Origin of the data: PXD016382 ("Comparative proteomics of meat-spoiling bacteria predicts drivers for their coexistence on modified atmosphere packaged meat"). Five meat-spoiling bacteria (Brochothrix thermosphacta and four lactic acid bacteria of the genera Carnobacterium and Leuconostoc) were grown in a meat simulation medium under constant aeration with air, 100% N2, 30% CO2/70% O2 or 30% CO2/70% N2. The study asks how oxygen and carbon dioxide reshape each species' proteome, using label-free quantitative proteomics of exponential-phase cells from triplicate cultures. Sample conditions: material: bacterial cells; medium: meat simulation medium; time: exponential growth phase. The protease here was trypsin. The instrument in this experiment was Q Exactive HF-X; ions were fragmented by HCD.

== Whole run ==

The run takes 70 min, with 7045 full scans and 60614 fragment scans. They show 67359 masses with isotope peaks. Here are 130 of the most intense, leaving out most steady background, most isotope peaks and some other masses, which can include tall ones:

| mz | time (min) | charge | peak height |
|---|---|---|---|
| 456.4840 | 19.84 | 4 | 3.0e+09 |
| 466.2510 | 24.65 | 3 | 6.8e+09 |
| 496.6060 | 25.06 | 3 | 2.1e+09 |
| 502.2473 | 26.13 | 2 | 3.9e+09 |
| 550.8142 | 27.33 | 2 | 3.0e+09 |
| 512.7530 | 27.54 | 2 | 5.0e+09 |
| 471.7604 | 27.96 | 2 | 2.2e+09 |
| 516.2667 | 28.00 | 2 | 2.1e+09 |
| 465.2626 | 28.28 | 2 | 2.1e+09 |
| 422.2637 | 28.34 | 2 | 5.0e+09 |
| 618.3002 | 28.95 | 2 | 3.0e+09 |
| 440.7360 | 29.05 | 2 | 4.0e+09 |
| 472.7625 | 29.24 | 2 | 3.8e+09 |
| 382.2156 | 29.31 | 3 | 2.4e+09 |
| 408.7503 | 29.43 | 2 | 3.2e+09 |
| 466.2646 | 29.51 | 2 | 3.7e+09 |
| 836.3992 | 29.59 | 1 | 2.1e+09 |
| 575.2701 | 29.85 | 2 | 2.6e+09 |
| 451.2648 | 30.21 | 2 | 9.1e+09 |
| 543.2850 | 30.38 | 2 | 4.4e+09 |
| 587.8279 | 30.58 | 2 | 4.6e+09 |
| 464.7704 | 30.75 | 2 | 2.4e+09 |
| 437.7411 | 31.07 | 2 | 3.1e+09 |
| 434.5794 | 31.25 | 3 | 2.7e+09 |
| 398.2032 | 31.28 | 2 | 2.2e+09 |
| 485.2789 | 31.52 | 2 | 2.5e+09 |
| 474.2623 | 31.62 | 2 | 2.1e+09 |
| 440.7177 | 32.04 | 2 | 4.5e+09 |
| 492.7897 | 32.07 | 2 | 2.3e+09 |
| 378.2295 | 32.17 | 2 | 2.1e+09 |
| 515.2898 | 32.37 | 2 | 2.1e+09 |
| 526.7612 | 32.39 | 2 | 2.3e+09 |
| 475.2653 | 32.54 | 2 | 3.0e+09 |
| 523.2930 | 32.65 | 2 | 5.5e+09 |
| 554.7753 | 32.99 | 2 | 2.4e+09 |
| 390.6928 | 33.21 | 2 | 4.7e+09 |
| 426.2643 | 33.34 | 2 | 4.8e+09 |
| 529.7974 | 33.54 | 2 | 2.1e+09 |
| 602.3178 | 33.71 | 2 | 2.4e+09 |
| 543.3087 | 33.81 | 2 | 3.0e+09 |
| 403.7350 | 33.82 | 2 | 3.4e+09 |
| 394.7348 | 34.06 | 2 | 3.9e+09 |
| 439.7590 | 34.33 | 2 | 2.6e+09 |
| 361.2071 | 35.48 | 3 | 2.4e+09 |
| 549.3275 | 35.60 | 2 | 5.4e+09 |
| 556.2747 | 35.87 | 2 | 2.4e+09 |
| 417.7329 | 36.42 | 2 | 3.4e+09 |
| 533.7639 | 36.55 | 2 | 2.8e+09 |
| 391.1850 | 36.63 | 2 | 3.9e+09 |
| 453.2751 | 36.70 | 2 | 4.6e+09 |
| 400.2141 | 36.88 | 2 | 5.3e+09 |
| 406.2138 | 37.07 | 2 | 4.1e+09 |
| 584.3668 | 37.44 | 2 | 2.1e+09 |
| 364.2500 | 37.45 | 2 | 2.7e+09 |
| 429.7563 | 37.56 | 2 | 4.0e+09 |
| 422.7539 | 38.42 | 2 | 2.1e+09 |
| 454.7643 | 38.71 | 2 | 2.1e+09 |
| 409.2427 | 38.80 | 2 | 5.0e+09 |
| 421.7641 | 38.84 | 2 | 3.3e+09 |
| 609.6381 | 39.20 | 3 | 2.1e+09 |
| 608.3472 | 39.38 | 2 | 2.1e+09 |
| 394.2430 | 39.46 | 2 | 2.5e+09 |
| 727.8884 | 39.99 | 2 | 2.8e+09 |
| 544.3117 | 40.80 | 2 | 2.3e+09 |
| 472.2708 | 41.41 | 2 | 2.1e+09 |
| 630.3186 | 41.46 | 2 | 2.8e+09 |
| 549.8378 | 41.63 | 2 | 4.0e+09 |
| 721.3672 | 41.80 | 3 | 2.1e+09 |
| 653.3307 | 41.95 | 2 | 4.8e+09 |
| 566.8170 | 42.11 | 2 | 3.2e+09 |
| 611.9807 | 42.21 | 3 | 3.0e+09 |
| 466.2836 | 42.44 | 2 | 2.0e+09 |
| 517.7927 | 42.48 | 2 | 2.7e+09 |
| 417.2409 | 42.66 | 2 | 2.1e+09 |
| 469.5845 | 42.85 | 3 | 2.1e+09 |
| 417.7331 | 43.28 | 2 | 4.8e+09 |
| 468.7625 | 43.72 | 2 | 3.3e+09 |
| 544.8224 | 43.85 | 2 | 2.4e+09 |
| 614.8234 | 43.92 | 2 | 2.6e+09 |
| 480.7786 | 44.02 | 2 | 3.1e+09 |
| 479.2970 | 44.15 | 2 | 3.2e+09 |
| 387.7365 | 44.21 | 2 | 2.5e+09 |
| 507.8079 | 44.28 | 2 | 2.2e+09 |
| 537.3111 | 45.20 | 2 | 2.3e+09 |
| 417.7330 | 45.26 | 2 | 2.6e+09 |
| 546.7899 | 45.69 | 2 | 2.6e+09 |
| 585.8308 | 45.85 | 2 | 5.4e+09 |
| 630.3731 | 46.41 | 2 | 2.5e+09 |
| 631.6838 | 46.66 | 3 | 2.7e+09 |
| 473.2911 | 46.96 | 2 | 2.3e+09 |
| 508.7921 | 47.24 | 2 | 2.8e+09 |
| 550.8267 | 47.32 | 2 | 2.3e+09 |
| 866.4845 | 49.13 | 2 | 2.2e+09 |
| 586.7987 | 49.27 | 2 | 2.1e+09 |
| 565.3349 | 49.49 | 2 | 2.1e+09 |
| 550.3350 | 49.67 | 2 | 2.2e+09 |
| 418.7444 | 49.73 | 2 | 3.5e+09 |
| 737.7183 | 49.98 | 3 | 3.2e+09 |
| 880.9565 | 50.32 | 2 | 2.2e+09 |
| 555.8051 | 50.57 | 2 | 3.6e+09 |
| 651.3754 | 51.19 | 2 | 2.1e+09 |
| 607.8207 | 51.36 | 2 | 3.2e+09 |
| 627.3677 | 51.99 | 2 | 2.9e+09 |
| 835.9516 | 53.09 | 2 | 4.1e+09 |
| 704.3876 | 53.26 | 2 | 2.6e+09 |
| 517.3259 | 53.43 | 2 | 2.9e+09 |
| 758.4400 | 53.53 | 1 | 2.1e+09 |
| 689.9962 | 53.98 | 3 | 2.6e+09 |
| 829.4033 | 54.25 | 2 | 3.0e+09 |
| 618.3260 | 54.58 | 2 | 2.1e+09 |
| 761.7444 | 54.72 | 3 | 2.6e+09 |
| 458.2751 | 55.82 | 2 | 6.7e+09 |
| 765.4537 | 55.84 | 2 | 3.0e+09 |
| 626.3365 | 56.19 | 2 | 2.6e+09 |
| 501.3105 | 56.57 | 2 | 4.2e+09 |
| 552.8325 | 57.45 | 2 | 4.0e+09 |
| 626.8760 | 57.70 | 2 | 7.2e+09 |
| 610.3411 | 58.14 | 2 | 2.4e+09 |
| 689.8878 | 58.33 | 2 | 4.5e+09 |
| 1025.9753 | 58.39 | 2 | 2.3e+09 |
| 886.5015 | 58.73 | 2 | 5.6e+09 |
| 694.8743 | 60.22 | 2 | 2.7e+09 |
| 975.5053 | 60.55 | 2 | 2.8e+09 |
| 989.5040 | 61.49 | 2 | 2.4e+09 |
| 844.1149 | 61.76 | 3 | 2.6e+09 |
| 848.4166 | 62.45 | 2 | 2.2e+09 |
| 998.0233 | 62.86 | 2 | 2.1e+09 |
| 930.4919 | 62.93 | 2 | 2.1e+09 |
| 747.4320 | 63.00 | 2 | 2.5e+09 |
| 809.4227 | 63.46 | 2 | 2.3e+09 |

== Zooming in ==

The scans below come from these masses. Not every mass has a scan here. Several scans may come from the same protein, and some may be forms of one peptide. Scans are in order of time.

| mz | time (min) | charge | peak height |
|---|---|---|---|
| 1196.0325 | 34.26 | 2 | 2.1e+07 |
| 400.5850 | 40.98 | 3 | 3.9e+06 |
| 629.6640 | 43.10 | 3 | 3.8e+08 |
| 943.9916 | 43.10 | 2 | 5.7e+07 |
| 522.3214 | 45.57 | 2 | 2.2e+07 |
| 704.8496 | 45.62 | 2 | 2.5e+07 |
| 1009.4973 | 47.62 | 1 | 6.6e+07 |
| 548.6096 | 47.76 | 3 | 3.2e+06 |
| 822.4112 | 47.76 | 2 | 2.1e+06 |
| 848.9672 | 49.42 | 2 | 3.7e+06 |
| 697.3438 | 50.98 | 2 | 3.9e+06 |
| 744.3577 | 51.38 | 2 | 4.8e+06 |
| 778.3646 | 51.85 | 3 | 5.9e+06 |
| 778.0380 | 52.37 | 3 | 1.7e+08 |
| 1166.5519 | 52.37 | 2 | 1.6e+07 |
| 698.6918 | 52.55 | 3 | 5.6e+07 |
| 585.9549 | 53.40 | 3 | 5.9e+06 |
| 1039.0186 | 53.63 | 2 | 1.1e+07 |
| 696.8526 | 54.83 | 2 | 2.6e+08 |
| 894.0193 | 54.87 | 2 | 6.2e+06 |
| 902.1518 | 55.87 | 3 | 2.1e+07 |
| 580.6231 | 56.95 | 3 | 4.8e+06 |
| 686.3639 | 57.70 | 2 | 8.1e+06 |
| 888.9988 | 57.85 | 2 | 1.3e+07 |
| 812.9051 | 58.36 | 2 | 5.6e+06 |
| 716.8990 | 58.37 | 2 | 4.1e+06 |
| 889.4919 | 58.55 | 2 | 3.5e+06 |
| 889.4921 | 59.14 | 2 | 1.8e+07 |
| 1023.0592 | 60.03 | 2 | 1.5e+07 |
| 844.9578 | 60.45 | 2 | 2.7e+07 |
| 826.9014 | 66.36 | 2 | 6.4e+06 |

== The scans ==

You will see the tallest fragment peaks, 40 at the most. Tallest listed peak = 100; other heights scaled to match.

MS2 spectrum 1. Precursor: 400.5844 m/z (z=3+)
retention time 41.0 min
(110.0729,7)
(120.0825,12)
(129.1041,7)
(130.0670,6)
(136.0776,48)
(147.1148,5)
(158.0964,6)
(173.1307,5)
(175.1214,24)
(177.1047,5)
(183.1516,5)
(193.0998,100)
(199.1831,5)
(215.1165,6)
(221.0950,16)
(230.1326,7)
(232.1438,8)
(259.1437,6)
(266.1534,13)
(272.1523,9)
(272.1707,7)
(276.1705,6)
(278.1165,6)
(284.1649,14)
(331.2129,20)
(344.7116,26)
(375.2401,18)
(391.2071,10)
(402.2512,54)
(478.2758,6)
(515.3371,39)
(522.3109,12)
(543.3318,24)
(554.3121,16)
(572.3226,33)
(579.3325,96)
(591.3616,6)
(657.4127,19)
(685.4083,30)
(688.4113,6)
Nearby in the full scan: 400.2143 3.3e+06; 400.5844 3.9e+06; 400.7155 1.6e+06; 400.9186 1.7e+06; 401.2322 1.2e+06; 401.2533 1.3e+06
Annotated peaks: 175.1214 y1; 232.1438 y2; 331.2129 y3; 402.2512 y4; 515.3371 y5; 572.3226 b6; 685.4083 b7; 158.0964 y1-NH3; 215.1165 y2-NH3; 554.3121 b6-H2O; 657.4127 a7
Likeliest peptide: RLGASSIIAVGR
Confidence: 0.99
From: Quinone oxidoreductase (C122C_0016, A0ABM9V539)
Probably mixed in: GYGFVTR (2+), giving 221.0950 b2; 276.1705 y2; 278.1165 b3; 375.2401 y3; 522.3109 y4; 579.3325 y5

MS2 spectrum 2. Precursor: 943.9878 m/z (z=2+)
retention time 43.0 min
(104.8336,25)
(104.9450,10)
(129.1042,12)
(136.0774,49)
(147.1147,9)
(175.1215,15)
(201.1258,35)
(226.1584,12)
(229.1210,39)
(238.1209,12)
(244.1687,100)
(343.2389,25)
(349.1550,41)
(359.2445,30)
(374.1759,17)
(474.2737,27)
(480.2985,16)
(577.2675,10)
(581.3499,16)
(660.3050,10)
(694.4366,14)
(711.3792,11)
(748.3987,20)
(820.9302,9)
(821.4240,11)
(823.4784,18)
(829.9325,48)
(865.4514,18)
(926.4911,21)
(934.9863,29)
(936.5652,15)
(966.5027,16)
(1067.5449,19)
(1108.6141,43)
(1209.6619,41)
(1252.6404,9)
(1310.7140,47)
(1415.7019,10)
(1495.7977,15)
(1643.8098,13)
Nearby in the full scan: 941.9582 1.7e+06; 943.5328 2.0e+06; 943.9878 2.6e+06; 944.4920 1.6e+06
Annotated peaks: 147.1147 y1; 244.1687 y2; 343.2389 y3; 480.2985 y4; 581.3499 y5; 694.4366 y6; 823.4784 y7; 936.5652 y8; 1108.6141 y10; 1209.6619 y11; 1310.7140 y12; 1495.7977 y14; 748.3987 y14++; 829.9325 y15++; 229.1210 b2; 577.2675 b5; 1643.8098 b15; 129.1042 y1-H2O; 226.1584 y2-H2O; 711.3792 y13-NH3++; 820.9302 y15-H2O++; 821.4240 y15-NH3++; 374.1759 b3-H2O; 660.3050 b6-H2O; 201.1258 a2; 934.9863 parent-H2O++; 349.1550 internal YGQ; 136.0774 imm Y
Likeliest peptide: EVYGQTTGDIELTHVPK
Confidence: 0.99
From: Glucose-inhibited division protein B (C122C_0772, A0A9Q3XT93)

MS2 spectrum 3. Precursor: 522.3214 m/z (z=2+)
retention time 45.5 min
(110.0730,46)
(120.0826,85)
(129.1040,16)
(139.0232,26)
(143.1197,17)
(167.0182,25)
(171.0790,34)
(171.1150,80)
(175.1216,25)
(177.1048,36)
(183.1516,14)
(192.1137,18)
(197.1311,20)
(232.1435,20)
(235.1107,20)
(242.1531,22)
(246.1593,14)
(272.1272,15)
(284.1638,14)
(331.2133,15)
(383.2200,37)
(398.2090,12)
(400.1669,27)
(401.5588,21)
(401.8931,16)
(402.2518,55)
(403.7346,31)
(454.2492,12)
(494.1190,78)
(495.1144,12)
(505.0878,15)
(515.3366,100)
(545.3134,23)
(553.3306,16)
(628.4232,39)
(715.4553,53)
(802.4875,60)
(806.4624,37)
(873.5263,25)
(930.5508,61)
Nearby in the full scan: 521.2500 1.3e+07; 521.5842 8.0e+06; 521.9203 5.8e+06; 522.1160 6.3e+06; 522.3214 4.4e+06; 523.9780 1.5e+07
Against scan 1, the neutral mass is about 156.10 Da lighter. Recurring here: that scan's y1, y2, y3, y4 and y5.
Annotated peaks: 175.1216 y1; 232.1435 y2; 331.2133 y3; 402.2518 y4; 515.3366 y5; 628.4232 y6; 715.4553 y7; 802.4875 y8; 873.5263 y9; 930.5508 y10; 171.1150 b2; 242.1531 b3; 398.2090 b5-H2O; 143.1197 a2
Likeliest peptide: LGASSIIAVGR
Confidence: 0.99
From: Quinone oxidoreductase (C122C_0016, A0ABM9V539)

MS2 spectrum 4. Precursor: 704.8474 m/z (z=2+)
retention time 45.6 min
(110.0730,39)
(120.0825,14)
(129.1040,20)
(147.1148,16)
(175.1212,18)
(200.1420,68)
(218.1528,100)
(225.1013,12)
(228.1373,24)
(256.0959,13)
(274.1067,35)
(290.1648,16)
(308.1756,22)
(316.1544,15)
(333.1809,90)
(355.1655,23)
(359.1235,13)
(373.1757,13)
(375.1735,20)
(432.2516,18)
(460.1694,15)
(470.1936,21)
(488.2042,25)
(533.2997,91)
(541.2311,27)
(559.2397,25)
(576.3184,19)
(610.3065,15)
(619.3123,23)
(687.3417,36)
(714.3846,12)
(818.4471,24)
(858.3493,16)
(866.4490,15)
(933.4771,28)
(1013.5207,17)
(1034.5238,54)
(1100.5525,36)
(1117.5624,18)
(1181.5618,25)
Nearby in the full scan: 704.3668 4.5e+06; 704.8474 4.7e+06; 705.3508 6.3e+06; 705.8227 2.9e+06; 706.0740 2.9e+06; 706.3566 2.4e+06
Annotated peaks: 175.1212 y1; 576.3184 y5; 818.4471 y7; 933.4771 y8; 1034.5238 y9; 1181.5618 y10; 228.1373 b2; 375.1735 b3; 1117.5624 y10-CH4SO; 200.1420 a2
Likeliest peptide: NLM[Oxidation]TDLENSSLR
Confidence: 0.99
From: Biotin carboxyl carrier protein of acetyl-CoA carboxylase (accB, A0A9Q3SWC7)

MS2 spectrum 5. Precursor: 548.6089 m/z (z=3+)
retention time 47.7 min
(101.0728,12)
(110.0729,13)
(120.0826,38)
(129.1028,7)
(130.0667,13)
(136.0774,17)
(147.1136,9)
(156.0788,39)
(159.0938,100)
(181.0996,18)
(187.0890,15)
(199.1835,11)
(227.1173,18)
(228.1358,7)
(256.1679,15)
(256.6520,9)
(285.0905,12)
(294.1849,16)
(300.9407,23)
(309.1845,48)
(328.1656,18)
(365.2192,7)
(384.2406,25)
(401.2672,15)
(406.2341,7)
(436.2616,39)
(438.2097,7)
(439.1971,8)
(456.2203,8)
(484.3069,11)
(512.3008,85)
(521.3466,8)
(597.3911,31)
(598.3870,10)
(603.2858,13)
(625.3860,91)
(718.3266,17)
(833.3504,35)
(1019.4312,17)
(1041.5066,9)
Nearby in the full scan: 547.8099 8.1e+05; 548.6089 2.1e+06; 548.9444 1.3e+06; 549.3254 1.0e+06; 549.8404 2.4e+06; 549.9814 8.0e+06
Annotated peaks: 156.0788 y1; 227.1173 y2; 328.1656 y3; 456.2203 y4; 603.2858 y5; 718.3266 y6; 833.3504 y7; 1019.4312 y8; 384.2406 b3; 512.3008 b4; 256.6520 b4++; 625.3860 b5; 406.2341 b6++; 1041.5066 b8; 438.2097 y4-H2O; 439.1971 y4-NH3; 484.3069 a4; 597.3911 a5; 228.1358 internal VQ; 101.0728 imm Q; 110.0729 imm H; 120.0826 imm F; 159.0938 imm W
Likeliest peptide: RVQQLWDDFQTAH
Confidence: 0.99
From: Glucose-inhibited division protein B (C122C_0772, A0A9Q3XT93)

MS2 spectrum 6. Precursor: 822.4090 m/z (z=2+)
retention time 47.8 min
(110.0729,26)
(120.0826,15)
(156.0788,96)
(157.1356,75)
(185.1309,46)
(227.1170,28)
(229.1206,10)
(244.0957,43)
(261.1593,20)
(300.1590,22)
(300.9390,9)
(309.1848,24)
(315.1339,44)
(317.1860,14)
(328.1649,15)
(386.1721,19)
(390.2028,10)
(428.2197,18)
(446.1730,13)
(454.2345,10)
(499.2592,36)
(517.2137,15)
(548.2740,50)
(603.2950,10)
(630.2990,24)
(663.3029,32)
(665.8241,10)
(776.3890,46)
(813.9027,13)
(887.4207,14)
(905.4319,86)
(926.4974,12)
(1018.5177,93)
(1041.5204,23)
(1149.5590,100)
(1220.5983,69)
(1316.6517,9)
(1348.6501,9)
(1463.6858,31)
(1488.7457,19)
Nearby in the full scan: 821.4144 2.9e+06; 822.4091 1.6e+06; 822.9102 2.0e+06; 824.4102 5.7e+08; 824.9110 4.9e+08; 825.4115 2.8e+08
The same neutral mass as scan 5, in a different charge state and at about the same time. Recurring here: that scan's b8, y1, y2, y3 and y5.
Annotated peaks: 156.0788 y1; 227.1170 y2; 328.1649 y3; 603.2950 y5; 926.4974 b7; 1041.5204 b8; 1316.6517 b10; 1488.7457 b12; 813.9027 parent-NH3++; 110.0729 imm H; 120.0826 imm F
Likeliest peptide: RVQQLWDDFQTAH
Confidence: 0.80
From: Glucose-inhibited division protein B (C122C_0772, A0A9Q3XT93), if the peptide is right

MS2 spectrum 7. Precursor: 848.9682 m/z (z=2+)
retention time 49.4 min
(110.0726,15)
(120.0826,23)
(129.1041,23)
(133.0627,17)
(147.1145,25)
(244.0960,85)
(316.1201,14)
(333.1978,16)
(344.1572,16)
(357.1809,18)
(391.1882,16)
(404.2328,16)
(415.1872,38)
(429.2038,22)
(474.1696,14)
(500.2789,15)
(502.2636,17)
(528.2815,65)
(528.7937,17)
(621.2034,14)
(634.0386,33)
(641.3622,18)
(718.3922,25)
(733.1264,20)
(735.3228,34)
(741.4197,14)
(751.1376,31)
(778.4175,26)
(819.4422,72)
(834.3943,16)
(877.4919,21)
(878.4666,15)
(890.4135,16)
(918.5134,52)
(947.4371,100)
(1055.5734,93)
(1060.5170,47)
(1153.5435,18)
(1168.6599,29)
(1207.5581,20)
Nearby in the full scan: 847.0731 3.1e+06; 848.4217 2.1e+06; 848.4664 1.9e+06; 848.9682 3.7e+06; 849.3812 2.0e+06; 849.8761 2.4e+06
Annotated peaks: 718.3922 y7; 819.4422 y8; 918.5134 y9; 1055.5734 y10; 1168.6599 y11; 741.4197 y14++; 415.1872 b4; 528.2815 b5; 641.3622 b6; 778.4175 b7; 877.4919 b8; 500.2789 a5; 316.1201 internal DEA; 429.2038 internal DEAL; 110.0726 imm H
Likeliest peptide: VDEALIHVTASALSNR isolated at M+1
Confidence: 0.90
From: Quinone oxidoreductase (C122C_0016, A0ABM9V539)

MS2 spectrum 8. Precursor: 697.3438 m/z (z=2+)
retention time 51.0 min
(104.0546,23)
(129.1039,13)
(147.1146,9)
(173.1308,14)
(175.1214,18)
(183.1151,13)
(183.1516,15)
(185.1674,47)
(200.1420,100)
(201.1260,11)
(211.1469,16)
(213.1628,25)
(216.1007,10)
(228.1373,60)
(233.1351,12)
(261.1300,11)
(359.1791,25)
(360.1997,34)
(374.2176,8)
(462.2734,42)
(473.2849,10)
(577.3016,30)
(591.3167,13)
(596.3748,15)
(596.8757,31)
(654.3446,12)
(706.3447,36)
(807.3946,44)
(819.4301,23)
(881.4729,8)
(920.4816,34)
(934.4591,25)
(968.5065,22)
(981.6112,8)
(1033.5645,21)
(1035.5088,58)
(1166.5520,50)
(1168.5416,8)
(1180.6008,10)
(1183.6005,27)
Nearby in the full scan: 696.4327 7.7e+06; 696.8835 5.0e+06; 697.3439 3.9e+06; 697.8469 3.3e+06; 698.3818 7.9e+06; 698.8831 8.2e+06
Compared with scan 4, the neutral mass is about 15.01 Da lighter. The peaks in common include scan 4's b2 and y1. Moved by the same mass: scan 4's y10 to 1166.5520.
Annotated peaks: 175.1214 y1; 462.2734 y4; 577.3016 y5; 706.3447 y6; 819.4301 y7; 934.4591 y8; 1035.5088 y9; 1166.5520 y10; 228.1373 b2; 359.1791 b3; 200.1420 a2; 173.1308 internal SL-CO; 183.1151 internal SL-H2O; 201.1260 internal SL; 104.0546 imm M
Likeliest peptide: NLMTDLEN[Deamidated]SSLR
Confidence: 0.99
From: Biotin carboxyl carrier protein of acetyl-CoA carboxylase (accB, A0A9Q3SWC7)

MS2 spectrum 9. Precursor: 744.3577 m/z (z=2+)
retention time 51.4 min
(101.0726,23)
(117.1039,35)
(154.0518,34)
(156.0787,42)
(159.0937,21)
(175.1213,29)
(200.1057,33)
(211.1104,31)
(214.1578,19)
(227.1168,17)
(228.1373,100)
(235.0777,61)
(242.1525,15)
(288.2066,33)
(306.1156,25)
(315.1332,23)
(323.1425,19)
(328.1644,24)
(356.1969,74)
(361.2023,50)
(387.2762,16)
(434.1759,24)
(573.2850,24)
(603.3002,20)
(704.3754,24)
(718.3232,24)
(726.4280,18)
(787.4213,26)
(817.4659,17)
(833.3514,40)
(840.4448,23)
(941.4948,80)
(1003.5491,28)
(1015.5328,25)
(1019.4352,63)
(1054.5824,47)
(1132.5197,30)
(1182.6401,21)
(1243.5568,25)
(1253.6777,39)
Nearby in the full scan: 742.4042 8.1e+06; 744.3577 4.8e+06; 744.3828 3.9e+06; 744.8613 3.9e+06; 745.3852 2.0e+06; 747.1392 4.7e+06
Compared with scan 5, the neutral mass is about 156.10 Da lighter. Recurring here: scan 5's y1, y2, y3, y5, y6, y7 and y8. Shifted by that mass: scan 5's b3 to 228.1373 (b2 here), b4 to 356.1969 (b3 here).
Annotated peaks: 156.0787 y1; 227.1168 y2; 328.1644 y3; 603.3002 y5; 718.3232 y6; 833.3514 y7; 1019.4352 y8; 1132.5197 y9; 228.1373 b2; 356.1969 b3; 1243.5568 y10-NH3; 211.1104 b2-NH3; 101.0726 imm Q; 159.0937 imm W
Likeliest peptide: VQQLWDDFQTAH
Confidence: 0.99
From: Glucose-inhibited division protein B (C122C_0772, A0A9Q3XT93)

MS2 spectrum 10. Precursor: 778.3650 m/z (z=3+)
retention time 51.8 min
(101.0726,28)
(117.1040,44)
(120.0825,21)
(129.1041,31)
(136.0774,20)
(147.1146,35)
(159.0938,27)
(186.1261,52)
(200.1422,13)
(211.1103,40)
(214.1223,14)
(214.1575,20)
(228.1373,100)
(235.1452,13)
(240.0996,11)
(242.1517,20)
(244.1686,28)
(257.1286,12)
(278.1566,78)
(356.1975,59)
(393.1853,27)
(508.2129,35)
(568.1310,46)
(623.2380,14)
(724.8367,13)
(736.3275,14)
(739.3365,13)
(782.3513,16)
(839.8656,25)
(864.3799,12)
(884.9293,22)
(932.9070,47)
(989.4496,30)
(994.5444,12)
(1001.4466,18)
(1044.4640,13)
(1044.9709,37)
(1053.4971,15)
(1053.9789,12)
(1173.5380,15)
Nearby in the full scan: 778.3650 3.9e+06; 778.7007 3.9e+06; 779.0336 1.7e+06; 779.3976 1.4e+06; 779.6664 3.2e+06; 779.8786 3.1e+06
Compared with scan 9, the neutral mass is about 845.37 Da heavier. Shared peaks include scan 9's b2 and b3. Moved by the same mass: scan 9's y1 to 1001.4466 (y8 here), y3 to 1173.5380 (y10 here).
Annotated peaks: 147.1146 y1; 278.1566 y2; 393.1853 y3; 508.2129 y4; 623.2380 y5; 736.3275 y6; 864.3799 y7; 1001.4466 y8; 1173.5380 y10; 724.8367 y12++; 782.3513 y13++; 839.8656 y14++; 932.9070 y15++; 989.4496 y16++; 228.1373 b2; 356.1975 b3; 129.1041 y1-H2O; 1044.4640 y17-H2O++; 1044.9709 y17-NH3++; 211.1103 b2-NH3; 200.1422 a2; 214.1575 internal QL-CO; 242.1517 internal QL; 257.1286 internal QQ; 101.0726 imm Q; 120.0825 imm F; 159.0938 imm W
Likeliest peptide: VQQLWDDFQTAHQLDN[Deamidated]DMK
Confidence: 0.99
From: Glucose-inhibited division protein B (C122C_0772, A0A9Q3XT93)

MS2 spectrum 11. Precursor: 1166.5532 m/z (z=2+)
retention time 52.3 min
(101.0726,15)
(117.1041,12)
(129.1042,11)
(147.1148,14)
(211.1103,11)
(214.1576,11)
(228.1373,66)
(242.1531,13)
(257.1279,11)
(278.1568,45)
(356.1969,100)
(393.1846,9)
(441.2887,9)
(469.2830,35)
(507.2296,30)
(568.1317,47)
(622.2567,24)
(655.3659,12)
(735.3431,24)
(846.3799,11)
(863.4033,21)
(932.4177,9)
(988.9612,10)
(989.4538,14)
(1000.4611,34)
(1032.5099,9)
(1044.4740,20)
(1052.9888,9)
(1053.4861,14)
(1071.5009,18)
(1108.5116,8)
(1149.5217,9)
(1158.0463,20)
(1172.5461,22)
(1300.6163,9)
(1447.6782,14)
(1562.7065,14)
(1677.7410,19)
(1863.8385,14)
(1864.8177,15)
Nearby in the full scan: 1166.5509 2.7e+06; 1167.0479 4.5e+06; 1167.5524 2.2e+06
Compared with scan 10, this peptide measures about 0.98 Da lighter. Shared peaks include that scan's b2, b3, y1, y2 and y3. Moved by the same mass: that scan's y4 to 507.2296, y5 to 622.2567, y6 to 735.3431, y7 to 863.4033, y8 to 1000.4611.
Annotated peaks: 147.1148 y1; 278.1568 y2; 393.1846 y3; 507.2296 y4; 622.2567 y5; 735.3431 y6; 863.4033 y7; 1000.4611 y8; 1071.5009 y9; 1172.5461 y10; 1300.6163 y11; 1447.6782 y12; 1562.7065 y13; 1677.7410 y14; 932.4177 y15++; 988.9612 y16++; 1052.9888 y17++; 228.1373 b2; 356.1969 b3; 469.2830 b4; 655.3659 b5; 129.1042 y1-H2O; 846.3799 y7-NH3; 1053.4861 y9-H2O; 1044.4740 y17-NH3++; 1108.5116 y18-NH3++; 211.1103 b2-NH3; 441.2887 a4; 1158.0463 parent-NH3++; 214.1576 internal QL-CO; 242.1531 internal QL; 257.1279 internal QQ; 101.0726 imm Q
Likeliest peptide: VQQLWDDFQTAHQLDNDMK
Confidence: 0.99
From: Glucose-inhibited division protein B (C122C_0772, A0A9Q3XT93)

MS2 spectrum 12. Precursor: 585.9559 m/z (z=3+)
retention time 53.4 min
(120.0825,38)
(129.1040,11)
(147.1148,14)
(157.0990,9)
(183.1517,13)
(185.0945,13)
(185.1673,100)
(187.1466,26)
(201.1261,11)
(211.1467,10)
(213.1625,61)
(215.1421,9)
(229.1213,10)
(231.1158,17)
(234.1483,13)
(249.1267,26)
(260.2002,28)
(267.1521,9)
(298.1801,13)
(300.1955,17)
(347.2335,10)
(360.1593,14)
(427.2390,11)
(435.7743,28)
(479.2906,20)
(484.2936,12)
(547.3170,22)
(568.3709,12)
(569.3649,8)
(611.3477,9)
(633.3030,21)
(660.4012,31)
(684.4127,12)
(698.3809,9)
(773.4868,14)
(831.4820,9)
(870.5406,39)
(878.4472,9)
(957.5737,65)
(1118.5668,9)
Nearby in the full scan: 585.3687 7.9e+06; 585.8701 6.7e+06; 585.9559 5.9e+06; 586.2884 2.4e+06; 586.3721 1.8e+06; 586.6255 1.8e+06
Annotated peaks: 147.1148 y1; 234.1483 y2; 347.2335 y3; 484.2936 y4; 684.4127 y6; 831.4820 y7; 1118.5668 y10; 633.3030 y11++; 129.1040 y1-H2O; 360.1593 b3-H2O; 249.1267 a2; 120.0825 imm F
Likeliest peptide: EFTIM[Oxidation]DGDFSLHLSK
Confidence: 0.99
From: Biotin carboxyl carrier protein of acetyl-CoA carboxylase (accB, A0A9Q3SWC7)
Probably mixed in: LVSPILTADLK (2+), giving 213.1625 b2; 260.2002 y2; 300.1955 b3; 547.3170 y5; 660.4012 y6; 773.4868 y7; 870.5406 y8; 957.5737 y9

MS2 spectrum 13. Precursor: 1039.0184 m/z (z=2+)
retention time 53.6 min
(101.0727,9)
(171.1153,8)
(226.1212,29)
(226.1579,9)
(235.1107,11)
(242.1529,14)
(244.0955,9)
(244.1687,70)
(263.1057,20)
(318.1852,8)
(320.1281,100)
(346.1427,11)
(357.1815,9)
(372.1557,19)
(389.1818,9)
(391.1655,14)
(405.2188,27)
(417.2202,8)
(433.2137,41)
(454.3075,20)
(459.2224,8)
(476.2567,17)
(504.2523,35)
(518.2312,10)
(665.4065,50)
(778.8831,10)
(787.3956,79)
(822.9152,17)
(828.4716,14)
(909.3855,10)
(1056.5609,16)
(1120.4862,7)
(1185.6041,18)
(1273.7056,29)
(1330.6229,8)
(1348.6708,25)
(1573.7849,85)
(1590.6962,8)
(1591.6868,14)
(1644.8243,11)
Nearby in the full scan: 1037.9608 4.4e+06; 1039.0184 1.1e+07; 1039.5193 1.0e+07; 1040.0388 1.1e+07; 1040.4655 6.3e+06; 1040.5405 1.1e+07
Annotated peaks: 244.1687 y2; 454.3075 y4; 665.4065 y6; 828.4716 y7; 1056.5609 y9; 1185.6041 y10; 1348.6708 y11; 1573.7849 y13; 787.3956 y13++; 1644.8243 y14; 822.9152 y14++; 263.1057 b2; 320.1281 b3; 433.2137 b4; 504.2523 b5; 226.1579 y2-H2O; 778.8831 y13-NH3++; 235.1107 a2; 405.2188 a4; 476.2567 a5; 171.1153 internal GL; 226.1212 internal PQ; 242.1529 internal GLA; 244.0955 internal EN; 318.1852 internal FGL; 518.2312 internal PQYE; 101.0727 imm Q
Likeliest peptide: DFGLAPQYENNYPNPLPK
Confidence: 0.99
From: Quinone oxidoreductase (C122C_0016, A0ABM9V539)

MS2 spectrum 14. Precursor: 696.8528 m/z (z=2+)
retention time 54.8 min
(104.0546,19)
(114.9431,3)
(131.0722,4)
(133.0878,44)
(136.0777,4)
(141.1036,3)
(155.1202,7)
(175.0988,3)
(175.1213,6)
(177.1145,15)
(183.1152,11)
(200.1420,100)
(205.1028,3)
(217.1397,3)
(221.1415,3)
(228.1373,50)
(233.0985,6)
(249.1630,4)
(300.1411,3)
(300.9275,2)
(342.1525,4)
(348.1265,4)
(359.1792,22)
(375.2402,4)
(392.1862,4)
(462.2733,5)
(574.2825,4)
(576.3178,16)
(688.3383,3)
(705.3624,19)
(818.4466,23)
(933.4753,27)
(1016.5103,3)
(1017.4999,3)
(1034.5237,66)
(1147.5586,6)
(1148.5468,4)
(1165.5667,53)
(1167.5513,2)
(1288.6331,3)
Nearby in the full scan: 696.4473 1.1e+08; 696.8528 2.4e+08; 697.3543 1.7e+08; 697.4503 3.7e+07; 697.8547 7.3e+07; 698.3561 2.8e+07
Relative to scan 8, this peptide measures about 0.98 Da lighter. The peaks in common include scan 8's b2, b3, y1 and y4. Shifted by that mass: that scan's y5 to 576.3178, y6 to 705.3624, y7 to 818.4466, y8 to 933.4753, y9 to 1034.5237.
Annotated peaks: 175.1213 y1; 375.2402 y3; 462.2733 y4; 576.3178 y5; 705.3624 y6; 818.4466 y7; 933.4753 y8; 1034.5237 y9; 1165.5667 y10; 228.1373 b2; 359.1792 b3; 688.3383 b6; 1016.5103 y9-H2O; 1017.4999 y9-NH3; 1147.5586 y10-H2O; 1148.5468 y10-NH3; 574.2825 y10-H2O++; 342.1525 b3-NH3; 200.1420 a2; 205.1028 internal MT-CO; 233.0985 internal MT; 348.1265 internal MTD; 104.0546 imm M
Likeliest peptide: NLMTDLENSSLR
Confidence: 0.99
From: Biotin carboxyl carrier protein of acetyl-CoA carboxylase (accB, A0A9Q3SWC7)

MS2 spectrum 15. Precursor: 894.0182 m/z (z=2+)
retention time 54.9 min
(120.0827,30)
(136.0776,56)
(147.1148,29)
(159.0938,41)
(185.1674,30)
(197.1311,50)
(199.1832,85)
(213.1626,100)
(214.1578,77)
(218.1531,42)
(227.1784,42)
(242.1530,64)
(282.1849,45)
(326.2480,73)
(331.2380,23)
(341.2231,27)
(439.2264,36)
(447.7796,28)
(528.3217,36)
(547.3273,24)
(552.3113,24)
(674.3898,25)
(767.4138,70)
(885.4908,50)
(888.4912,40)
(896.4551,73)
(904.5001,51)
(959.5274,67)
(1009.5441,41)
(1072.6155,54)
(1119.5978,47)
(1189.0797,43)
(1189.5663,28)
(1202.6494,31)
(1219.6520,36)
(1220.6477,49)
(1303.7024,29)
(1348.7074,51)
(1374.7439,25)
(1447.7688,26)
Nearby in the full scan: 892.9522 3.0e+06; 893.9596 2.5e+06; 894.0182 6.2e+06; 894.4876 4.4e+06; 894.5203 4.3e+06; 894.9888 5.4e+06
Annotated peaks: 147.1148 y1; 218.1531 y2; 331.2380 y3; 904.5001 y9; 1119.5978 y12; 1220.6477 y13; 1348.7074 y15; 213.1626 b2; 326.2480 b3; 185.1674 a2
Likeliest peptide: VLILGATGSAGSMAVQIAK
Confidence: 0.99
From: Quinone oxidoreductase (C122C_0016, A0ABM9V539)
Probably mixed in: QIVDLM[Oxidation]LADVNQTLAK (2+), giving 242.1530 b2; 341.2231 b3; 674.3898 y6; 888.4912 y8; 959.5274 y9; 1072.6155 y10; 1219.6520 y11; 1447.7688 y13

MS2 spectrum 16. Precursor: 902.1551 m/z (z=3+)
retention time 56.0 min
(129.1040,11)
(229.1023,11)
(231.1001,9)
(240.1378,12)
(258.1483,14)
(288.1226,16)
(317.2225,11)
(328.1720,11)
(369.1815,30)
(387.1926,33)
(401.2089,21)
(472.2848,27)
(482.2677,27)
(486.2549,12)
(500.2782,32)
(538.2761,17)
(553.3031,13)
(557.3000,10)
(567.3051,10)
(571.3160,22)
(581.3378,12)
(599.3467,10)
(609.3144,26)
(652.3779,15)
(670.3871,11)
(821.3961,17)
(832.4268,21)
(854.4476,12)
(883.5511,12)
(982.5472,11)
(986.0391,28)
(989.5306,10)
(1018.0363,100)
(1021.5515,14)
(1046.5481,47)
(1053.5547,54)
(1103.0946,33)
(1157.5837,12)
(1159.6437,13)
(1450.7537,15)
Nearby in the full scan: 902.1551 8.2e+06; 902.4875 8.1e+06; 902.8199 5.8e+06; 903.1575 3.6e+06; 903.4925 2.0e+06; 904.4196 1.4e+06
Annotated peaks: 538.2761 y4; 609.3144 y5; 821.3961 y7; 1046.5481 y9; 1450.7537 y12; 854.4476 y15++; 1018.0363 y18++; 1053.5547 y19++; 1103.0946 y20++; 1159.6437 y21++; 258.1483 b3; 387.1926 b4; 500.2782 b5; 599.3467 b6; 670.3871 b7; 1157.5837 y10-NH3; 986.0391 y18-CH4SO++; 1021.5515 y19-CH4SO++; 240.1378 b3-H2O; 369.1815 b4-H2O; 482.2677 b5-H2O; 581.3378 b6-H2O; 652.3779 b7-H2O; 982.5472 b19-NH3++; 129.1040 a2; 472.2848 a5; 229.1023 internal PM; 231.1001 internal TE; 288.1226 internal GTE; 328.1720 internal PMV; 401.2089 internal GTEI
Likeliest peptide: VGTEIVAPMVGTVYLQPKPDAPM[Oxidation]FK
Confidence: 0.90
From: Biotin carboxyl carrier protein of acetyl-CoA carboxylase (accB, A0A9Q3SWC7)

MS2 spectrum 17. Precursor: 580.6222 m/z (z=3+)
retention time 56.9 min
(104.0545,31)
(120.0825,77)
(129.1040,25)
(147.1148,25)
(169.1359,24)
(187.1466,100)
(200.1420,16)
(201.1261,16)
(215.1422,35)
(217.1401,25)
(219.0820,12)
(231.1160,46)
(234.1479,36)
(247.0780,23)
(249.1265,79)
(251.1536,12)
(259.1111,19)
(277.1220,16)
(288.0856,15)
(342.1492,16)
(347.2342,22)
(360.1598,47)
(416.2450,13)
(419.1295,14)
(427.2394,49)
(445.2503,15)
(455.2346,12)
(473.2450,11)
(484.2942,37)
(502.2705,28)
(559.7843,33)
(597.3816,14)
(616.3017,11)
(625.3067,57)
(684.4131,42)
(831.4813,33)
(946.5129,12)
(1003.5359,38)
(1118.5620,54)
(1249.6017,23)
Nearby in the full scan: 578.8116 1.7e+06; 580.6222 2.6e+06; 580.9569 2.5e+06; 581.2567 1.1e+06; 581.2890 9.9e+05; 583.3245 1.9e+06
Relative to scan 12, this peptide measures about 16.00 Da lighter. Recurring here: scan 12's y1, y2, y3, y4, y6, y7 and y10. Shifted by that mass, divided by the ion's charge: scan 12's y11++ to 625.3067.
Annotated peaks: 147.1148 y1; 234.1479 y2; 347.2342 y3; 484.2942 y4; 597.3816 y5; 684.4131 y6; 831.4813 y7; 416.2450 y7++; 946.5129 y8; 1003.5359 y9; 502.2705 y9++; 1118.5620 y10; 559.7843 y10++; 1249.6017 y11; 625.3067 y11++; 277.1220 b2; 129.1040 y1-H2O; 616.3017 y11-H2O++; 259.1111 b2-H2O; 360.1598 b3-H2O; 473.2450 b4-H2O; 249.1265 a2; 187.1466 internal TI-CO; 201.1261 internal SL; 215.1422 internal TI; 219.0820 internal MD-CO; 247.0780 internal MD; 251.1536 internal LH; 288.0856 internal DGD; 419.1295 internal MDGD; 104.0545 imm M; 120.0825 imm F
Likeliest peptide: EFTIMDGDFSLHLSK
Confidence: 0.99
From: Biotin carboxyl carrier protein of acetyl-CoA carboxylase (accB, A0A9Q3SWC7)

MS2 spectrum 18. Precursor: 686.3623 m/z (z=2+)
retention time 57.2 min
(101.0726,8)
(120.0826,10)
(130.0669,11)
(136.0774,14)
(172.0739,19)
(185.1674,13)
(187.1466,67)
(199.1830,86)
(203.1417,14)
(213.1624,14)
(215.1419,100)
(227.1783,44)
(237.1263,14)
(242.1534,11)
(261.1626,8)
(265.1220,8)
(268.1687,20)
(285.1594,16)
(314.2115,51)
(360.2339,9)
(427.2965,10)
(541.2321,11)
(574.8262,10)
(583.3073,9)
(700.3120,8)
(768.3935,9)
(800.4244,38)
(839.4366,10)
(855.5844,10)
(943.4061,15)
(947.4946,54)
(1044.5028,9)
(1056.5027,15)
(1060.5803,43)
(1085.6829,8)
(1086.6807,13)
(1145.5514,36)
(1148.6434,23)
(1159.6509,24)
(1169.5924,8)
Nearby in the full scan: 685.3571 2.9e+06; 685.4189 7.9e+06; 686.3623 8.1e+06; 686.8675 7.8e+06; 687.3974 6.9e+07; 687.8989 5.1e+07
Annotated peaks: 203.1417 y2; 583.3073 y5; 1044.5028 y9; 1145.5514 y10; 227.1783 b2; 1169.5924 b10; 199.1830 a2; 101.0726 imm Q; 120.0826 imm F
Likeliest peptide: ILTDFQAHGWLA
Confidence: 0.90
From: Glucose-inhibited division protein B (C122C_0772, A0A9Q3XT93)

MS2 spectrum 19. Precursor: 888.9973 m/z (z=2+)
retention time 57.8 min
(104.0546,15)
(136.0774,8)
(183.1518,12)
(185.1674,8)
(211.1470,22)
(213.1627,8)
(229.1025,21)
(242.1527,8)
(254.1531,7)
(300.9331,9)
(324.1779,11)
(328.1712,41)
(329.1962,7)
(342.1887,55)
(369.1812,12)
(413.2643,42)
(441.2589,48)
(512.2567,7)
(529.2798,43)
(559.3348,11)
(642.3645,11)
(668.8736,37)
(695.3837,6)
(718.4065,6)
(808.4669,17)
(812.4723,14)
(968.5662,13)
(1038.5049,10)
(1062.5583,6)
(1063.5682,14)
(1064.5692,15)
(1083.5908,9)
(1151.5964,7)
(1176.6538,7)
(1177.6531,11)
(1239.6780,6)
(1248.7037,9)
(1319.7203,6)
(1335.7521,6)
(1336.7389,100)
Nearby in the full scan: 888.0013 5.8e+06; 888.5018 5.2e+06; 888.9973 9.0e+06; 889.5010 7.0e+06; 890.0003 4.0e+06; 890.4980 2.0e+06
Annotated peaks: 529.2798 y5; 642.3645 y6; 812.4723 y8; 968.5662 y10; 1083.5908 y11; 1239.6780 y13; 1336.7389 y14; 668.8736 y14++; 718.4065 y15++; 211.1470 b2; 342.1887 b3; 441.2589 b4; 512.2567 y5-NH3; 1319.7203 y14-NH3; 324.1779 b3-H2O; 183.1518 a2; 413.2643 a4; 229.1025 internal PM; 254.1531 internal VPG; 328.1712 internal PMV; 369.1812 internal PGVD; 104.0546 imm M
Likeliest peptide: LPMVPGVDGVGLLPNGNK
Confidence: 0.99
From: Quinone oxidoreductase (C122C_0016, A0ABM9V539)

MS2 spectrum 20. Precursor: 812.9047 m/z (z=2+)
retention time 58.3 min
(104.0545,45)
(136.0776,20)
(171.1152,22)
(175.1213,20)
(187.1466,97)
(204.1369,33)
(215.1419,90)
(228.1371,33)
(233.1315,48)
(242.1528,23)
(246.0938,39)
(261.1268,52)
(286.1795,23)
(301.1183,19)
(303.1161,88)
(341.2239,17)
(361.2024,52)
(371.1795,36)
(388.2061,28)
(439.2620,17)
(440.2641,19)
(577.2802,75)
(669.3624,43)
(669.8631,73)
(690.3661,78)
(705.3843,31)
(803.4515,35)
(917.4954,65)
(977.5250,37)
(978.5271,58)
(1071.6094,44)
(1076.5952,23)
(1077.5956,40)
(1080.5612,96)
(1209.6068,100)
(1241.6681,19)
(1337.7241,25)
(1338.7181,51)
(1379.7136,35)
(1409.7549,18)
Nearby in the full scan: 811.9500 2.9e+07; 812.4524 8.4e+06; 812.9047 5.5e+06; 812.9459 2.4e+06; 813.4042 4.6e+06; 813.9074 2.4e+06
Annotated peaks: 175.1213 y1; 361.2024 y2; 577.2802 y4; 690.3661 y5; 803.4515 y6; 917.4954 y7; 1080.5612 y8; 1209.6068 y9; 1379.7136 y11; 246.0938 b2; 303.1161 b3; 171.1152 internal GL; 228.1371 internal NI; 341.2239 internal NII; 104.0545 imm M; 136.0776 imm Y
Likeliest peptide: MNGLEYNIISEWR
Confidence: 0.99
From: Glucose-inhibited division protein B (C122C_0772, A0A9Q3XT93)

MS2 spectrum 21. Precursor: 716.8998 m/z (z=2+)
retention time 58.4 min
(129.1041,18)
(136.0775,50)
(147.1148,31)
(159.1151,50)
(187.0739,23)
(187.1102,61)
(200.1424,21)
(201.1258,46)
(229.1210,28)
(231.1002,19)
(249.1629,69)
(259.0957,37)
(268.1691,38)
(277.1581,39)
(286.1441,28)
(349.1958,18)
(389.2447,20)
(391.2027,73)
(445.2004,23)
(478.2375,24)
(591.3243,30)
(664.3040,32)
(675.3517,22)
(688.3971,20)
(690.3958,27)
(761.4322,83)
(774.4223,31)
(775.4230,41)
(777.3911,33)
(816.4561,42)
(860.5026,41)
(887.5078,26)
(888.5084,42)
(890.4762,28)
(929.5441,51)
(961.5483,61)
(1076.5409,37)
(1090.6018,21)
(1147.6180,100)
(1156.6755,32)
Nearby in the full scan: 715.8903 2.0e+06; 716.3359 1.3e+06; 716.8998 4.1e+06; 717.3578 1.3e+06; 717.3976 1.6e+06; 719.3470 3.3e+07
Annotated peaks: 147.1148 y1; 349.1958 y3; 478.2375 y4; 591.3243 y5; 690.3958 y6; 761.4322 y7; 860.5026 y8; 961.5483 y9; 1090.6018 y10; 1147.6180 y11; 187.1102 b2; 129.1041 y1-H2O; 268.1691 b3-H2O; 159.1151 a2; 286.1441 internal VGE
Likeliest peptide: VSVGETVAVIEAMK
Confidence: 0.99
From: Biotin carboxyl carrier protein of acetyl-CoA carboxylase (accB, A0A9Q3SWC7)
Probably mixed in: LYNLIQDAILEK (2+), giving 277.1581 b2; 389.2447 y3; 391.2027 b3; 688.3971 y6; 816.4561 y7; 929.5441 y8; 1156.6755 y10

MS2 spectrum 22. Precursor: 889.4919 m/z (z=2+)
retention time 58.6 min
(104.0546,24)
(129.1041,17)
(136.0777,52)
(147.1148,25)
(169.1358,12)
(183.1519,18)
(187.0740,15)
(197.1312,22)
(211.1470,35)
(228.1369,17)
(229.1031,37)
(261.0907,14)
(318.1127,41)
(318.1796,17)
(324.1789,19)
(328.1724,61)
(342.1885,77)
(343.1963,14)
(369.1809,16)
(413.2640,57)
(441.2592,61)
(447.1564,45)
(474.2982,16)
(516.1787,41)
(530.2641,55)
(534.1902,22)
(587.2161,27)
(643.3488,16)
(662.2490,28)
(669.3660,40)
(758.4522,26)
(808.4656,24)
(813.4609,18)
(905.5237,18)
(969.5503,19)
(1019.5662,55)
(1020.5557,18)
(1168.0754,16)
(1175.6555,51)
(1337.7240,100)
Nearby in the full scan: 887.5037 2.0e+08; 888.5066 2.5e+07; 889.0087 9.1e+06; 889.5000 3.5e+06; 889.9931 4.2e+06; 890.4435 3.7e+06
Compared with scan 19, this peptide measures about 0.99 Da heavier. Shared peaks include scan 19's b2, b3 and b4. Shifted by that mass: scan 19's y5 to 530.2641, y6 to 643.3488, y8 to 813.4609, y10 to 969.5503, y14 to 1337.7240.
Annotated peaks: 147.1148 y1; 318.1796 y3; 530.2641 y5; 643.3488 y6; 813.4609 y8; 969.5503 y10; 1337.7240 y14; 669.3660 y14++; 211.1470 b2; 342.1885 b3; 441.2592 b4; 129.1041 y1-H2O; 324.1789 b3-H2O; 183.1519 a2; 413.2640 a4; 169.1358 internal VP-CO; 197.1312 internal VP; 229.1031 internal PM; 328.1724 internal PMV; 369.1809 internal PGVD; 104.0546 imm M
Likeliest peptide: LPMVPGVDGVGLLPN[Deamidated]GNK
Confidence: 0.95
From: Quinone oxidoreductase (C122C_0016, A0ABM9V539)

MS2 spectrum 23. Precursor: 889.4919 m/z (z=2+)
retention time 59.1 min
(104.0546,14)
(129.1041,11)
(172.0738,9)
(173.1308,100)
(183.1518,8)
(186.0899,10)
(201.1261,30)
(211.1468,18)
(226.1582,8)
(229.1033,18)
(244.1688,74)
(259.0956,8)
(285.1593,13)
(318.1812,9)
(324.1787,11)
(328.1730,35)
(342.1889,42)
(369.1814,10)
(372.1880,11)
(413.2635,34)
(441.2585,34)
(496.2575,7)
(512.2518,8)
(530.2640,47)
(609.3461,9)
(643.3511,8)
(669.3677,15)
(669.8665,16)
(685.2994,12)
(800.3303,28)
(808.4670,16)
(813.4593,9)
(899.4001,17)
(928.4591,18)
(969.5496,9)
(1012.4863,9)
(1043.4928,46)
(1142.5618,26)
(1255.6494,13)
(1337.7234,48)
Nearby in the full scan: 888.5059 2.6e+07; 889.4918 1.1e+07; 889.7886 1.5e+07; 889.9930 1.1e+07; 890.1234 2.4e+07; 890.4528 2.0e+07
Same precursor as scan 22. Shared peaks include that scan's b4, y3, y5, y6, y8, y10, y14 and y14++.
Annotated peaks: 318.1812 y3; 530.2640 y5; 643.3511 y6; 813.4593 y8; 969.5496 y10; 1337.7234 y14; 669.3677 y14++; 211.1468 b2; 342.1889 b3; 441.2585 b4; 129.1041 y1-H2O; 324.1787 b3-H2O; 183.1518 a2; 413.2635 a4; 328.1730 internal PMV; 369.1814 internal PGVD; 104.0546 imm M; 669.8665 y14++ 13C
Likeliest peptide: LPMVPGVDGVGLLPN[Deamidated]GNK
Confidence: 0.85
From: Quinone oxidoreductase (C122C_0016, A0ABM9V539)

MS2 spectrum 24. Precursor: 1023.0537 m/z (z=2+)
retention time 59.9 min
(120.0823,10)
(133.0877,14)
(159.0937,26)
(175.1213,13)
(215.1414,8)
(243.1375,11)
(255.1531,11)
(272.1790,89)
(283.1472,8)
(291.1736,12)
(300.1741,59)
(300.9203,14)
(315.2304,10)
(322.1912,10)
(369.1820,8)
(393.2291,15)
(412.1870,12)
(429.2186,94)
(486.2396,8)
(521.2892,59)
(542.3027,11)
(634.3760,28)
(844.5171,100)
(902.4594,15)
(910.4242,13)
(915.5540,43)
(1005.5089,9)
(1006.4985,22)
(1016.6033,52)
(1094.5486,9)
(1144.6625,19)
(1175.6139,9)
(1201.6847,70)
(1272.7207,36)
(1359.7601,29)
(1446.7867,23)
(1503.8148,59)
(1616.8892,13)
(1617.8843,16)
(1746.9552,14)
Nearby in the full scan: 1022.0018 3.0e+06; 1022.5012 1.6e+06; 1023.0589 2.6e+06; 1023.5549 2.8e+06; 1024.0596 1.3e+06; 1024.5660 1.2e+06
Annotated peaks: 175.1213 y1; 322.1912 y2; 393.2291 y3; 521.2892 y5; 634.3760 y6; 844.5171 y8; 915.5540 y9; 1016.6033 y10; 1144.6625 y11; 1201.6847 y12; 1272.7207 y13; 1359.7601 y14; 1446.7867 y15; 1503.8148 y16; 1616.8892 y17; 300.1741 b2; 429.2186 b3; 542.3027 b4; 272.1790 a2; 215.1414 internal IE-CO; 243.1375 internal IE; 120.0823 imm F; 159.0937 imm W; 1617.8843 y17 13C
Likeliest peptide: WIEIGSSAGQTAPIIGAAFR
Confidence: 0.99
From: Quinone oxidoreductase (C122C_0016, A0ABM9V539)

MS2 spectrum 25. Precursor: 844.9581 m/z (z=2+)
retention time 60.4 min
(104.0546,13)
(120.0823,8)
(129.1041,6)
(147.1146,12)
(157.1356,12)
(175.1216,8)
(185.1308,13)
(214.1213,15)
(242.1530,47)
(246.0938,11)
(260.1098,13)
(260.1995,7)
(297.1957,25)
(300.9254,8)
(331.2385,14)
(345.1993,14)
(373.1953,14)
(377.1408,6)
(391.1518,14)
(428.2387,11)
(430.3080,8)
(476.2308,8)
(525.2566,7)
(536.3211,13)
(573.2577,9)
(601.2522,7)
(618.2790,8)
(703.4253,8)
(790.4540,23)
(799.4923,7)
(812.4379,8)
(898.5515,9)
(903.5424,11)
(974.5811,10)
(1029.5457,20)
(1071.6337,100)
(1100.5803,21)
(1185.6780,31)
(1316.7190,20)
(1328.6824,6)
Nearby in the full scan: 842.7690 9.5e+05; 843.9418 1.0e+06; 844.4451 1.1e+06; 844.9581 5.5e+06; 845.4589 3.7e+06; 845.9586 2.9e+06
Annotated peaks: 147.1146 y1; 260.1995 y2; 331.2385 y3; 430.3080 y4; 703.4253 y6; 790.4540 y7; 903.5424 y8; 974.5811 y9; 1071.6337 y10; 536.3211 y10++; 1185.6780 y11; 1316.7190 y12; 185.1308 b2; 242.1530 b3; 373.1953 b4; 618.2790 b6; 129.1041 y1-H2O; 601.2522 b6-NH3; 157.1356 a2; 345.1993 a4; 246.0938 internal MN; 260.1098 internal AGM; 391.1518 internal AGMM; 104.0546 imm M
Likeliest peptide: IAGMMNPALSSWVALK
Confidence: 0.99
From: Quinone oxidoreductase (C122C_0016, A0ABM9V539)

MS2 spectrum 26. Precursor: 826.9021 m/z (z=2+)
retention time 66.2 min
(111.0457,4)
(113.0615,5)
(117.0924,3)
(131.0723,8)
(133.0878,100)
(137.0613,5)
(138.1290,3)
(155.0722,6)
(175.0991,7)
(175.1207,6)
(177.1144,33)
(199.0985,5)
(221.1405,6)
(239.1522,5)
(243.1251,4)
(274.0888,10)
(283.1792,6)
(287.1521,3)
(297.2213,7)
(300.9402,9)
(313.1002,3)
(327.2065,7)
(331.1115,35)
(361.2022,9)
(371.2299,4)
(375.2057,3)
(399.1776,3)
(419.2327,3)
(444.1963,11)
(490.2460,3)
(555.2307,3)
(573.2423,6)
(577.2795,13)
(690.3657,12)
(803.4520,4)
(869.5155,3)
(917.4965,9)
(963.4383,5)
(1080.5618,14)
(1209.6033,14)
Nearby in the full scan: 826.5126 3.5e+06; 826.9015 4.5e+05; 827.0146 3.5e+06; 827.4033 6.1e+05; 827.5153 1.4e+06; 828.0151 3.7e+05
Compared with scan 20, the neutral mass is about 27.99 Da heavier. The peaks in common include that scan's y1, y2, y4, y5, y6, y7, y8 and y9. Shifted by that mass: scan 20's b2 to 274.0888, b3 to 331.1115.
Annotated peaks: 175.1207 y1; 361.2022 y2; 490.2460 y3; 577.2795 y4; 690.3657 y5; 803.4520 y6; 917.4965 y7; 1080.5618 y8; 1209.6033 y9; 274.0888 b2; 331.1115 b3; 444.1963 b4; 573.2423 b5; 963.4383 b8; 313.1002 b3-H2O; 555.2307 b5-H2O
Likeliest peptide: [Formyl]-MNGLEYNIISEWR
Confidence: 0.85
From: Glucose-inhibited division protein B (C122C_0772, A0A9Q3XT93)

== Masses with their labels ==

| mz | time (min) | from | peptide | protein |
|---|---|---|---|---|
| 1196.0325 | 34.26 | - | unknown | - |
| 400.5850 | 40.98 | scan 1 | RLGASSIIAVGR | Quinone oxidoreductase (A0ABM9V539) |
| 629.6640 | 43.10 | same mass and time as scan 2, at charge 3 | EVYGQTTGDIELTHVPK | Glucose-inhibited division protein B (A0A9Q3XT93) |
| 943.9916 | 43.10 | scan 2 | EVYGQTTGDIELTHVPK | Glucose-inhibited division protein B (A0A9Q3XT93) |
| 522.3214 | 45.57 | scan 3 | LGASSIIAVGR | Quinone oxidoreductase (A0ABM9V539) |
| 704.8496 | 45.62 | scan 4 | NLM[Oxidation]TDLENSSLR | accB |
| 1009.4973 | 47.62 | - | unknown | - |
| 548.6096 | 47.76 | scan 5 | RVQQLWDDFQTAH | Glucose-inhibited division protein B (A0A9Q3XT93) |
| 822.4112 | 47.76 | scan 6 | RVQQLWDDFQTAH (uncertain) | Glucose-inhibited division protein B (A0A9Q3XT93), if the peptide is right |
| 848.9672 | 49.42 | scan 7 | VDEALIHVTASALSNR isolated at M+1 | Quinone oxidoreductase (A0ABM9V539) |
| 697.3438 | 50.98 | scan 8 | NLMTDLEN[Deamidated]SSLR | accB |
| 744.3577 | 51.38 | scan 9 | VQQLWDDFQTAH | Glucose-inhibited division protein B (A0A9Q3XT93) |
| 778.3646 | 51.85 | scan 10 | VQQLWDDFQTAHQLDN[Deamidated]DMK | Glucose-inhibited division protein B (A0A9Q3XT93) |
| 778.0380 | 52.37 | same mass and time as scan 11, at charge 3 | VQQLWDDFQTAHQLDNDMK | Glucose-inhibited division protein B (A0A9Q3XT93) |
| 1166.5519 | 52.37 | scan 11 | VQQLWDDFQTAHQLDNDMK | Glucose-inhibited division protein B (A0A9Q3XT93) |
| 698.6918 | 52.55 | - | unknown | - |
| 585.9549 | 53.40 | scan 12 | EFTIM[Oxidation]DGDFSLHLSK | accB |
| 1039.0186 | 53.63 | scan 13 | DFGLAPQYENNYPNPLPK | Quinone oxidoreductase (A0ABM9V539) |
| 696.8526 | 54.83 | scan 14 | NLMTDLENSSLR | accB |
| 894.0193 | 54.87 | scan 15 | VLILGATGSAGSMAVQIAK | Quinone oxidoreductase (A0ABM9V539) |
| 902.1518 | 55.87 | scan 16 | VGTEIVAPMVGTVYLQPKPDAPM[Oxidation]FK | accB |
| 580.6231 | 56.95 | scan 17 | EFTIMDGDFSLHLSK | accB |
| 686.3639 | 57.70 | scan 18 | ILTDFQAHGWLA | Glucose-inhibited division protein B (A0A9Q3XT93) |
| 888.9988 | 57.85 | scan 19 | LPMVPGVDGVGLLPNGNK | Quinone oxidoreductase (A0ABM9V539) |
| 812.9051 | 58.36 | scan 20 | MNGLEYNIISEWR | Glucose-inhibited division protein B (A0A9Q3XT93) |
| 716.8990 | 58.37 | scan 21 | VSVGETVAVIEAMK | accB |
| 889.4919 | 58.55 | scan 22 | LPMVPGVDGVGLLPN[Deamidated]GNK | Quinone oxidoreductase (A0ABM9V539) |
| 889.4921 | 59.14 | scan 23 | LPMVPGVDGVGLLPN[Deamidated]GNK | Quinone oxidoreductase (A0ABM9V539) |
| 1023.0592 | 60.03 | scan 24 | WIEIGSSAGQTAPIIGAAFR | Quinone oxidoreductase (A0ABM9V539) |
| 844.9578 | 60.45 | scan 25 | IAGMMNPALSSWVALK | Quinone oxidoreductase (A0ABM9V539) |
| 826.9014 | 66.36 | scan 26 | [Formyl]-MNGLEYNIISEWR | Glucose-inhibited division protein B (A0A9Q3XT93) |

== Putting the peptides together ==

- Scans 1, 3, 7, 13, 15, 19, 22, 23, 24 and 25: 8 peptides of Quinone oxidoreductase (C122C_0016, A0ABM9V539). These scans cover residues 8-41, 57-74, 106-121, 132-162 and 231-250 of its 315 residues.
- Scans 2, 5, 9, 10, 11, 18, 20 and 26: 6 peptides of Glucose-inhibited division protein B (C122C_0772, A0A9Q3XT93). These scans cover residues 1-13, 15-51 and 58-69 of its 69 residues. Scan 6 may belong here too.
- Scans 4, 8, 12, 14, 16, 17 and 21: 4 peptides of Biotin carboxyl carrier protein of acetyl-CoA carboxylase (accB, A0A9Q3SWC7). These scans cover residues 10-36, 74-98 and 104-117 of its 153 residues.